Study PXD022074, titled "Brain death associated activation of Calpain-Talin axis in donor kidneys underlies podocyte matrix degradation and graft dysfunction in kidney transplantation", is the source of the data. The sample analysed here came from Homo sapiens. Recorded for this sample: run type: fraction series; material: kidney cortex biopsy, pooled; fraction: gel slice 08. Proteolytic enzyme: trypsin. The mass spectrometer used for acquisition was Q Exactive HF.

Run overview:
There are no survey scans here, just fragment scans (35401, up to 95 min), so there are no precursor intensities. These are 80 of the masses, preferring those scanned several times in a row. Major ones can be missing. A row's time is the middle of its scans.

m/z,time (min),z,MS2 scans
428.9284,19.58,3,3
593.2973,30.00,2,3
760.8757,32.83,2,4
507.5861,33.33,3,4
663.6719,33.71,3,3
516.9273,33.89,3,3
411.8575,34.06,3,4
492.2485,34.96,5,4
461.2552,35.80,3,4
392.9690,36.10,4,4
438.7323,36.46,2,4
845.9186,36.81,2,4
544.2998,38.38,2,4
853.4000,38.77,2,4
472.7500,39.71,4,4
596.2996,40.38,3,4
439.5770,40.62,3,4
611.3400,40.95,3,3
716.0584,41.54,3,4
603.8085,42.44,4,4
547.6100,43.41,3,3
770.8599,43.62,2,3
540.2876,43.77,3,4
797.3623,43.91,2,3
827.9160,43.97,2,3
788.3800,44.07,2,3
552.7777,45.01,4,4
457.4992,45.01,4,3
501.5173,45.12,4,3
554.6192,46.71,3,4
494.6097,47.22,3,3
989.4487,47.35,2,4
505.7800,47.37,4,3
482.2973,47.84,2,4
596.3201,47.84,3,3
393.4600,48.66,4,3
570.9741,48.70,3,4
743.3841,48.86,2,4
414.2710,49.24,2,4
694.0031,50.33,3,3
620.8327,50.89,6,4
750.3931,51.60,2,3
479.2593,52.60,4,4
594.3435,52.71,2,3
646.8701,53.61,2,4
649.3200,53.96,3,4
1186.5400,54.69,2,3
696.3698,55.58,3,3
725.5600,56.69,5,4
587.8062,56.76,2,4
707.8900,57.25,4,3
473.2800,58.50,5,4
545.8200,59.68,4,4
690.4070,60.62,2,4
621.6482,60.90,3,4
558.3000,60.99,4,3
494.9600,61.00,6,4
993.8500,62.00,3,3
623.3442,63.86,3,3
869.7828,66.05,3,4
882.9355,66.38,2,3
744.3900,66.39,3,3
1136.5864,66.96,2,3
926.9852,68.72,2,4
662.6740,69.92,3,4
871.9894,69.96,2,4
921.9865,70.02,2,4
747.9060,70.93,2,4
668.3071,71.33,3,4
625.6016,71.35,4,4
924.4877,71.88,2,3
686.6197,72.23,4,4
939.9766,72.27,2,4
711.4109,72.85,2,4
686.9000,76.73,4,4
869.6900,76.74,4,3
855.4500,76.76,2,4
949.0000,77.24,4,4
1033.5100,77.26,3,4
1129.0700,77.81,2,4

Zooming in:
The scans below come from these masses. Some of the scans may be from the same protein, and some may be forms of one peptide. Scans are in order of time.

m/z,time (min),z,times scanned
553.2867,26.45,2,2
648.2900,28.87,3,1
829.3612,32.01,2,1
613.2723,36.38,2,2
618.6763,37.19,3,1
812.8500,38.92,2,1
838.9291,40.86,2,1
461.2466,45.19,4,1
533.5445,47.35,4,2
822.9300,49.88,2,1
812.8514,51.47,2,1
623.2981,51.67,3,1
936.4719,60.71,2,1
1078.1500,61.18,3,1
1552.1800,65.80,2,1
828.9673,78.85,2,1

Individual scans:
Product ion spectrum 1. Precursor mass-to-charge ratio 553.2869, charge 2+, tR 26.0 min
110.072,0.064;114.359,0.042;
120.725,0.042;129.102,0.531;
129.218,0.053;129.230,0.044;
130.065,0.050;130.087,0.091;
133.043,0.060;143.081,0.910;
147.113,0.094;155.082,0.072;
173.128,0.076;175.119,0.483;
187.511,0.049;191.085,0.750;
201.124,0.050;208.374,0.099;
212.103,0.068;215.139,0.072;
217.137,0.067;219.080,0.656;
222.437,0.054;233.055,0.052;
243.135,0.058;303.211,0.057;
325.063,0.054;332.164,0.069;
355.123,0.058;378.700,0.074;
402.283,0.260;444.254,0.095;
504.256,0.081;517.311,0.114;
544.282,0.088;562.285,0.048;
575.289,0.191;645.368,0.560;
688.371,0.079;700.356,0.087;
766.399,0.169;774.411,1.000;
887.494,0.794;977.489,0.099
What it could be:
1) SMIEQDVKR (very high)
From: TBC1 domain family member 5 (TBC1D5, Q92609)
Labelled peaks: 175.119: y1, 191.085: a2, 215.139: int(IE-CO), 219.080: b2, 243.135: int(IE), 303.211: y2, 332.164: b3, 378.700: y6-H2O++, 402.283: y3, 444.254: y7++, 517.311: y4, 544.282: p-H2O++, 645.368: y5, 774.411: y6, 887.494: y7

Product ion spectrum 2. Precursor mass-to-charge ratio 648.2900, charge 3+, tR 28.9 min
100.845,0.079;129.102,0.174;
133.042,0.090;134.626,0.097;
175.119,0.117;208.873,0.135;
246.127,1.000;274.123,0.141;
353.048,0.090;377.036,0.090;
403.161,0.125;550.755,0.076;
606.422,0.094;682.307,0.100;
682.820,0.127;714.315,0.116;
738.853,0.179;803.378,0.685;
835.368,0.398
What it could be:
1) C(+57.02)IELC(+57.02)C(+57.02)GSVKEM(+15.99)RER (high)
From: Sodium/potassium-transporting ATPase subunit alpha-1 (ATP1A1, P05023)
Labelled peaks: 133.042: a1, 175.119: y1, 246.127: a2, 274.123: b2, 403.161: b3, 682.307: y11-CH4SO++, 714.315: y11++, 803.378: y13-CH4SO++, 835.368: y13++

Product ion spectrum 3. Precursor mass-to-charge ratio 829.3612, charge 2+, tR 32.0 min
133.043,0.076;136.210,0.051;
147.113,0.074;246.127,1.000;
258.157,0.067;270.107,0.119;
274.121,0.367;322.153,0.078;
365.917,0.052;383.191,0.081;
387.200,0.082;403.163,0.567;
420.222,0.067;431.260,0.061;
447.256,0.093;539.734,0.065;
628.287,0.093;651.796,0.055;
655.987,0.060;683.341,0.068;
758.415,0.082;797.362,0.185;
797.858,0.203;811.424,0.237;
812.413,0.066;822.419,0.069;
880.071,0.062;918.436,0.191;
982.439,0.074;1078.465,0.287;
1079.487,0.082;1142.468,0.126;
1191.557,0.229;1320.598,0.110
What it could be:
1) C(+57.02)IELC(+57.02)C(+57.02)GSVKEM(+15.99)R (very high)
From: Sodium/potassium-transporting ATPase subunit alpha-1 (ATP1A1, P05023)
Labelled peaks: 133.043: a1, 246.127: a2, 258.157: y2-CH4SO, 274.121: b2, 322.153: y2, 387.200: y3-CH4SO, 403.163: b3, 628.287: y10++, 758.415: y7-CH4SO, 797.362: p-CH4SO++, 797.858: p-CH4SO++ 13C, 822.419: y7, 918.436: y8-CH4SO, 982.439: y8, 1078.465: y9-CH4SO, 1142.468: y9, 1191.557: y10-CH4SO, 1320.598: y11-CH4SO

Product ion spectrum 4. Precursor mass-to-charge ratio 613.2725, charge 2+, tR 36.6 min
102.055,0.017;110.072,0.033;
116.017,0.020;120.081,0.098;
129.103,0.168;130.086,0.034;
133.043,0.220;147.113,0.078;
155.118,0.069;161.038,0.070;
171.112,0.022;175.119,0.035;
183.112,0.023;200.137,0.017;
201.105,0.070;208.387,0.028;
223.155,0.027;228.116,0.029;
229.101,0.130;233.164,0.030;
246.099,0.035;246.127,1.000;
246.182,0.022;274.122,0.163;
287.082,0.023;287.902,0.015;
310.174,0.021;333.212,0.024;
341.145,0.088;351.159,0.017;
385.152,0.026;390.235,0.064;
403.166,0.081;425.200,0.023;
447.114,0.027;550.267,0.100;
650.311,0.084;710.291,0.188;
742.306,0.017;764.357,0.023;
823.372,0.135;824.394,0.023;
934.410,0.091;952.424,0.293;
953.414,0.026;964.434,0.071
Against scan 3, the neutral mass is about 432.18 Da lighter. The peaks in common include scan 3's b2 and b3. Moved by the same mass: scan 3's y7 to 390.235 (y4 here), y8 to 550.267 (y5 here), y9 to 710.291 (y6 here).
What it could be:
1) C(+57.02)IELC(+57.02)C(+57.02)GSVK (very high)
From: Sodium/potassium-transporting ATPase subunit alpha-1 (ATP1A1, P05023)
Labelled peaks: 102.055: imm(E), 129.103: y1-H2O, 130.086: y1-NH3, 133.043: a1, 147.113: y1, 246.127: a2, 246.182: y2, 274.122: b2, 333.212: y3, 385.152: b3-H2O, 390.235: y4, 403.166: b3, 550.267: y5, 710.291: y6, 823.372: y7, 934.410: y8-H2O, 952.424: y8

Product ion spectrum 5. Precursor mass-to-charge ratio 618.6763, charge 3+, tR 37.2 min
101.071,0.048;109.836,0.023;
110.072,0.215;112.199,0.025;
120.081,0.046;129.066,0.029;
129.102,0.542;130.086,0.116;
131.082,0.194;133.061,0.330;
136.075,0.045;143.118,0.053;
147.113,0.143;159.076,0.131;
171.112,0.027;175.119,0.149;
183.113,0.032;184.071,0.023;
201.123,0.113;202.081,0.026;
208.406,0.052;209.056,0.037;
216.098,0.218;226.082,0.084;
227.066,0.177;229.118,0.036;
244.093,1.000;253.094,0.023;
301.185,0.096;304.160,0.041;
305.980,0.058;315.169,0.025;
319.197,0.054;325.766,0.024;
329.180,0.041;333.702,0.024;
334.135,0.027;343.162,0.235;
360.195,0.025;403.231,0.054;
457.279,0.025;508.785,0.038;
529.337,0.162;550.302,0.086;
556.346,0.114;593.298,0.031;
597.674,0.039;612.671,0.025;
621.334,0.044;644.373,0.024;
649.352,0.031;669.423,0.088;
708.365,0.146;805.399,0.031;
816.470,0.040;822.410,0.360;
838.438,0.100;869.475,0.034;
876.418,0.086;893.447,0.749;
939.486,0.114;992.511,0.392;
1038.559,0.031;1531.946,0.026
What it could be:
1) SAGIKVIM(+15.99)VTGDHPITAK (very high)
From: Sodium/potassium-transporting ATPase subunit alpha-1 (ATP1A1, P05023) (or a close relative)
Labelled peaks: 110.072: imm(H), 129.102: y1-H2O, 130.086: y1-NH3, 131.082: a2, 147.113: y1, 159.076: b2, 201.123: y2-NH3, 216.098: b3, 301.185: y3-H2O, 319.197: y3, 329.180: b4, 333.702: y6++, 360.195: int(VIM(+15.99)), 457.279: b5, 508.785: b10++, 529.337: y5, 556.346: b6, 593.298: y11++, 612.671: p-H2O+++, 669.423: b7, 816.470: b8, 838.438: y8, 939.486: y9, 1038.559: y10
Probably mixed in: DQVANSAFVER [z=2] - 175.119: y1, 244.093: b2, 304.160: y2, 343.162: b3, 403.231: y3, 550.302: y4, 621.334: y5, 708.365: y6, 822.410: y7, 893.447: y8, 992.511: y9

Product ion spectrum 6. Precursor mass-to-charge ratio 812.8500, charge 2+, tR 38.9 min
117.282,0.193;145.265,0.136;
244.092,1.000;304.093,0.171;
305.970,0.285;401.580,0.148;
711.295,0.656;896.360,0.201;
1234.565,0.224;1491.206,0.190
What it could be:
1) DAGM(+15.99)PIQGQPC(+57.02)FC(+57.02)K (high)
From: Protein argonaute-1 (AGO1, Q9UL18) (or a close relative)
Labelled peaks: 244.092: b3, 711.295: y5, 896.360: y7, 1234.565: y10

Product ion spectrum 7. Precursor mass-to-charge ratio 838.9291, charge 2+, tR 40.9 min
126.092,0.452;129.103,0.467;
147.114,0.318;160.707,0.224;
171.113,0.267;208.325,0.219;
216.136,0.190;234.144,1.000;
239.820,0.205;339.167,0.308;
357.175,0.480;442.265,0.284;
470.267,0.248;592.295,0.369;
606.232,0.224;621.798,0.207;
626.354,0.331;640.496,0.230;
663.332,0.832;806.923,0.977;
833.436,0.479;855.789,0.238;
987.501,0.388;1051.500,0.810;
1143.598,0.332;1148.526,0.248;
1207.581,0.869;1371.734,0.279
What it could be:
1) (+42.01)-KADIGVAM(+15.99)GIAGSDVSK (high)
From: Sodium/potassium-transporting ATPase subunit alpha-1 (ATP1A1, P05023) (or a close relative)
Labelled peaks: 129.103: y1-H2O, 147.114: y1, 171.113: b1, 216.136: y2-H2O, 234.144: y2, 339.167: b3-H2O, 357.175: b3, 442.265: a4, 470.267: b4, 592.295: y6, 626.354: b6, 663.332: y7, 833.436: y9, 1051.500: y11, 1143.598: y13-CH4SO, 1207.581: y13

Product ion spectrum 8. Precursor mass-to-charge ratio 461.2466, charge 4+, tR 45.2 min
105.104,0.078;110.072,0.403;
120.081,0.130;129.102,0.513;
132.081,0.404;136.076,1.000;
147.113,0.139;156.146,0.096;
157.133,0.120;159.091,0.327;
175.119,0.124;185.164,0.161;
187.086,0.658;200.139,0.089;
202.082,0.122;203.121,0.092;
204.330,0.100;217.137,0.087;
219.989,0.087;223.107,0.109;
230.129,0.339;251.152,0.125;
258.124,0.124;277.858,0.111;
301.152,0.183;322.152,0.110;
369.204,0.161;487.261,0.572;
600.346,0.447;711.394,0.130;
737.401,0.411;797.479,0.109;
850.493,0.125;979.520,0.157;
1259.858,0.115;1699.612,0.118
What it could be:
1) AWYSNIKEIHITNPR (very high)
From: TBC1 domain family member 5 (TBC1D5, Q92609)
Labelled peaks: 110.072: imm(H), 136.076: imm(Y), 159.091: imm(W), 175.119: y1, 202.082: int(SN), 230.129: a2, 251.152: int(IH), 258.124: b2, 369.204: y6++, 487.261: y4, 600.346: y5, 711.394: y12++, 737.401: y6, 850.493: y7, 979.520: y8

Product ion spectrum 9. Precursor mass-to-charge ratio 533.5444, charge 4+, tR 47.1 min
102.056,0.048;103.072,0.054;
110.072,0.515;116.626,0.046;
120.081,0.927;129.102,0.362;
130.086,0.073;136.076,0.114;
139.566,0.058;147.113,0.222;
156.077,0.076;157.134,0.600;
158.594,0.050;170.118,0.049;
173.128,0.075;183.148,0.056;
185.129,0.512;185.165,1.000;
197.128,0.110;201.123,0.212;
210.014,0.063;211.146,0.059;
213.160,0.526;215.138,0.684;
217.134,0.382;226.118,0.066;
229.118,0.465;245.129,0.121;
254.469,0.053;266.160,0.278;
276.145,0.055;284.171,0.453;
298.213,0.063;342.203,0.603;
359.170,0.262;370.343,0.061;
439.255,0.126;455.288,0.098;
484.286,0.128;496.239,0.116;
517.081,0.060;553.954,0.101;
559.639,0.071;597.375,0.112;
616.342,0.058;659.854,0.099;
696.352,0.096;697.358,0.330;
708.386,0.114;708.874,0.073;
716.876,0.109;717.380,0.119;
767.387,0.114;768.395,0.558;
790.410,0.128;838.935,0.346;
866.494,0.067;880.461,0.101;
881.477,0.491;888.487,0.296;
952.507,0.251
What it could be:
1) IVEIPFNSTNKYQLSIHK (very high)
From: Sodium/potassium-transporting ATPase subunit alpha-1 (ATP1A1, P05023)
Labelled peaks: 102.056: imm(E), 110.072: imm(H), 120.081: imm(F), 129.102: y1-H2O, 130.086: y1-NH3, 136.076: imm(Y), 147.113: y1, 173.128: int(LS-CO), 185.165: a2, 201.123: int(LS), 213.160: b2, 217.134: int(PF-CO), 229.118: int(VE), 245.129: int(PF), 266.160: y2-H2O, 284.171: y2, 342.203: b3, 359.170: int(PFN), 439.255: int(VEIP), 455.288: b4, 484.286: y4, 559.639: y14+++, 597.375: y5, 616.342: y10++, 659.854: y11++, 716.876: y12++, 717.380: y12++ 13C, 790.410: y13++, 838.935: y14++, 888.487: y7
Probably mixed in: LALASLGYEK [z=2] - 185.129: b2, 298.213: b3, 496.239: y4, 696.352: y6, 767.387: y7

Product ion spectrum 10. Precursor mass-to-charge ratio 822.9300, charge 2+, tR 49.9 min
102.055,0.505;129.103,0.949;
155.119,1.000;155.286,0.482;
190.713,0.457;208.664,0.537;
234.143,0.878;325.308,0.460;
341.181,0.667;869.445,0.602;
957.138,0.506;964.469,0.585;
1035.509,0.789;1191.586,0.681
What it could be: unassigned

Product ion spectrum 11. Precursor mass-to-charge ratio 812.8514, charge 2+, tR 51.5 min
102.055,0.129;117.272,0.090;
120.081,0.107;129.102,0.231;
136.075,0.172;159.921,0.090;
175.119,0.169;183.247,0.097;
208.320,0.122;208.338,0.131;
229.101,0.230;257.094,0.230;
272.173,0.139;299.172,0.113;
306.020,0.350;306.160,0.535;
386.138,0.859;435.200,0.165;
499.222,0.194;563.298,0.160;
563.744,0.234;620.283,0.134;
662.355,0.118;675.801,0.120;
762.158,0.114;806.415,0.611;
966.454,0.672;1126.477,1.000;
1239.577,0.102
What it could be:
1) C(+39.99)IELC(+57.02)C(+57.02)GSVKEMR (moderate)
From: Sodium/potassium-transporting ATPase subunit alpha-1 (ATP1A1, P05023), if the peptide is right
Labelled peaks: 102.055: imm(E), 175.119: y1, 229.101: a2, 257.094: b2, 306.160: y2, 386.138: b3, 435.200: y3, 499.222: b4, 563.298: y4, 563.744: y9++, 620.283: y10++, 662.355: y5, 675.801: y11-H2O++, 806.415: y7, 966.454: y8, 1126.477: y9, 1239.577: y10

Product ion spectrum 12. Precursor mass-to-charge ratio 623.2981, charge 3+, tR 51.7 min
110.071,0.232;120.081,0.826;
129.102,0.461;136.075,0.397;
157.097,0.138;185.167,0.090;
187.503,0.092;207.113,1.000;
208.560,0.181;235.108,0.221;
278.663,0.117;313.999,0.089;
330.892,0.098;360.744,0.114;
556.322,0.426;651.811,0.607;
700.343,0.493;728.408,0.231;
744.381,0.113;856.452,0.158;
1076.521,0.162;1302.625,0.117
What it could be:
1) SFFSPPEGYYHPLGGGR (high)
From: Protein argonaute-1 (AGO1, Q9UL18) (or a close relative)
Labelled peaks: 110.071: imm(H), 120.081: imm(F), 136.075: imm(Y), 207.113: a2, 235.108: b2, 278.663: y6++, 556.322: y6, 651.811: y12++, 700.343: y13++, 856.452: y8, 1076.521: y10, 1302.625: y12

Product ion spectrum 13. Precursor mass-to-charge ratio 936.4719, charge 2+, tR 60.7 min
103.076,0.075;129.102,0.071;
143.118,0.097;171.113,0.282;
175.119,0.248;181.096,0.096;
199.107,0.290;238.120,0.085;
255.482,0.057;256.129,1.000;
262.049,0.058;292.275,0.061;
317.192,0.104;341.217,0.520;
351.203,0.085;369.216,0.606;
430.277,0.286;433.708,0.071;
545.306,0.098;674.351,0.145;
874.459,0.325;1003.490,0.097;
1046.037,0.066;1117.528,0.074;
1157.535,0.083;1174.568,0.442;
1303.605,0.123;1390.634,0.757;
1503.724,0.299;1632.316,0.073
What it could be:
1) (+42.01)-GVGIISEGNETVEDIAAR (high)
From: Sodium/potassium-transporting ATPase subunit alpha-1 (ATP1A1, P05023) (or a close relative)
Labelled peaks: 171.113: a2, 175.119: y1, 181.096: b2-H2O, 199.107: b2, 238.120: b3-H2O, 256.129: b3, 317.192: y3, 341.217: a4, 351.203: b4-H2O, 369.216: b4, 430.277: y4, 545.306: y5, 674.351: y6, 874.459: y8, 1003.490: y9, 1117.528: y10, 1157.535: y11-NH3, 1174.568: y11, 1303.605: y12, 1390.634: y13, 1503.724: y14

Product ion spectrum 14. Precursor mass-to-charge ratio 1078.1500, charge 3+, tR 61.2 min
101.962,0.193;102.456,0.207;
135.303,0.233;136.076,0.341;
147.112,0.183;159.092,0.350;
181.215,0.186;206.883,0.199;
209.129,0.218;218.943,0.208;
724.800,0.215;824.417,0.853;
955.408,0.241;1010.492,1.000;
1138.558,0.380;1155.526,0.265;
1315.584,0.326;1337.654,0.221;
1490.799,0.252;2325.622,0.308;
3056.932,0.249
What it could be:
1) VDWDDRWINDVEDSYGQQWTYEQRK with an M+1 precursor (low)
2) VDWDDRWIN(+0.98)DVEDSYGQQWTYEQRK (very low)
A deamidated peptide is hard to tell from a heavier isotope of the unmodified one.
From: Sodium/potassium-transporting ATPase subunit alpha-1 (ATP1A1, P05023), if the peptide is right
Labelled peaks, assuming the first: 136.076: imm(Y), 147.112: y1, 159.092: imm(W), 824.417: y6, 955.408: b7-H2O, 1010.492: y7, 1138.558: y8, 1315.584: b10

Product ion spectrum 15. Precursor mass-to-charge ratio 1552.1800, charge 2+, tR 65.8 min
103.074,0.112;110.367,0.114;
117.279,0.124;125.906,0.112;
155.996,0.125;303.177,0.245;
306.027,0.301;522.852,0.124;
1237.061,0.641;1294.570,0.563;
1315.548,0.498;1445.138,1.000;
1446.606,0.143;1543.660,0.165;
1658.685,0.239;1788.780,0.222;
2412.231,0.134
What it could be:
1) VDWDDRWINDVEDSYGQQWTYEQR (high)
From: Sodium/potassium-transporting ATPase subunit alpha-1 (ATP1A1, P05023)
Labelled peaks: 303.177: y2, 1237.061: y19++, 1294.570: y20++, 1315.548: b10, 1445.138: y22++, 1543.660: b12, 1658.685: b13, 1788.780: y14

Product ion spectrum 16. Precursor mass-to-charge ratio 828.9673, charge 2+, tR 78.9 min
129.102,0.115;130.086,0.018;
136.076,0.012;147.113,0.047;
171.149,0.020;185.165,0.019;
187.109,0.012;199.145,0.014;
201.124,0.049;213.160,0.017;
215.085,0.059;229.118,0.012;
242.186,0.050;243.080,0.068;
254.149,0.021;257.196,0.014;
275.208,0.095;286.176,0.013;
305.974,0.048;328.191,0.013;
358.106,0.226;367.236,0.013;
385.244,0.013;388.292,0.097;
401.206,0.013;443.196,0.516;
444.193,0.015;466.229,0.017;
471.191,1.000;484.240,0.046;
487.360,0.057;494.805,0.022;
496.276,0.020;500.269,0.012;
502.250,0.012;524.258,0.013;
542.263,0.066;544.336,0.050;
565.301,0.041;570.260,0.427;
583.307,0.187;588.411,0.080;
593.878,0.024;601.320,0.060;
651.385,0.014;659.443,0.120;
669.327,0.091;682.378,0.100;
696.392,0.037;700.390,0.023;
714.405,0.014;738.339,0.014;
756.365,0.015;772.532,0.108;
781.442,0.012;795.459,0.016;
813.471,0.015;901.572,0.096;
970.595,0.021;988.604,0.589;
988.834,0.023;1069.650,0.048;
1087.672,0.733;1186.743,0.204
What it could be:
1) C(+39.99)VDLVVSELATVIKK (moderate)
From: Isoform 3 of Dynamin-2 (DNM2, P50570-3), if the peptide is right
Labelled peaks: 129.102: y1-H2O, 130.086: y1-NH3, 147.113: y1, 171.149: int(VV-CO), 185.165: int(LV-CO), 187.109: int(VS), 199.145: int(VV), 201.124: int(TV), 213.160: int(LV), 215.085: a2, 229.118: int(DL), 242.186: int(IK), 243.080: b2, 257.196: y2-H2O, 275.208: y2, 286.176: int(VVS), 358.106: b3, 385.244: int(LATV), 388.292: y3, 401.206: int(SELA), 443.196: a4, 471.191: b4, 487.360: y4, 494.805: y9++, 542.263: a5, 544.336: y10++, 570.260: b5, 588.411: y5, 593.878: y11++, 659.443: y6, 669.327: b6, 756.365: b7, 772.532: y7, 901.572: y8, 970.595: y9-H2O, 988.604: y9, 1087.672: y10, 1186.743: y11

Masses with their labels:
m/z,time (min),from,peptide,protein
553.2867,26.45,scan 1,SMIEQDVKR,TBC1D5
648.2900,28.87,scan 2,C(+57.02)IELC(+57.02)C(+57.02)GSVKEM(+15.99)RER,ATP1A1
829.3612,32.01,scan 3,C(+57.02)IELC(+57.02)C(+57.02)GSVKEM(+15.99)R,ATP1A1
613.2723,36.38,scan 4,C(+57.02)IELC(+57.02)C(+57.02)GSVK,ATP1A1
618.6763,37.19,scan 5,SAGIKVIM(+15.99)VTGDHPITAK,ATP1A1 (or a close relative)
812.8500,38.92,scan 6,DAGM(+15.99)PIQGQPC(+57.02)FC(+57.02)K,AGO1 (or a close relative)
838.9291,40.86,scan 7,(+42.01)-KADIGVAM(+15.99)GIAGSDVSK,ATP1A1 (or a close relative)
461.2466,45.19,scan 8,AWYSNIKEIHITNPR,TBC1D5
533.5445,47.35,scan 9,IVEIPFNSTNKYQLSIHK,ATP1A1
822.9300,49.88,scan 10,unassigned,-
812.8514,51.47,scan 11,C(+39.99)IELC(+57.02)C(+57.02)GSVKEMR (uncertain),"ATP1A1, if the peptide is right"
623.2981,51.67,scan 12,SFFSPPEGYYHPLGGGR,AGO1 (or a close relative)
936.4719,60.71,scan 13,(+42.01)-GVGIISEGNETVEDIAAR,ATP1A1 (or a close relative)
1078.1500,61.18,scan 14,VDWDDRWINDVEDSYGQQWTYEQRK with an M+1 precursor (only a guess),"ATP1A1, if the peptide is right"
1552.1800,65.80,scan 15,VDWDDRWINDVEDSYGQQWTYEQR,ATP1A1
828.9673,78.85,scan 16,C(+39.99)VDLVVSELATVIKK (uncertain),"DNM2, if the peptide is right"

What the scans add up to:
- Scans 1 and 8: 2 peptides of TBC1 domain family member 5 (TBC1D5, Q92609). These scans cover residues 114-128 and 161-169 of its 795 residues.
- Scans 2, 3, 4, 5, 7, 9, 13 and 15: 8 peptides of Sodium/potassium-transporting ATPase subunit alpha-1 (ATP1A1, P05023). These scans cover residues 459-473, 477-494, 608-625, 630-647, 727-743 and 888-911 of its 1023 residues. 3 of the peptides could also come from a close relative. Scans 11 and 14 may belong here too.
- Scans 6 and 12: 2 peptides of Protein argonaute-1 (AGO1, Q9UL18). These scans cover residues 178-194 and 478-491 of its 857 residues. Each could also come from a close relative.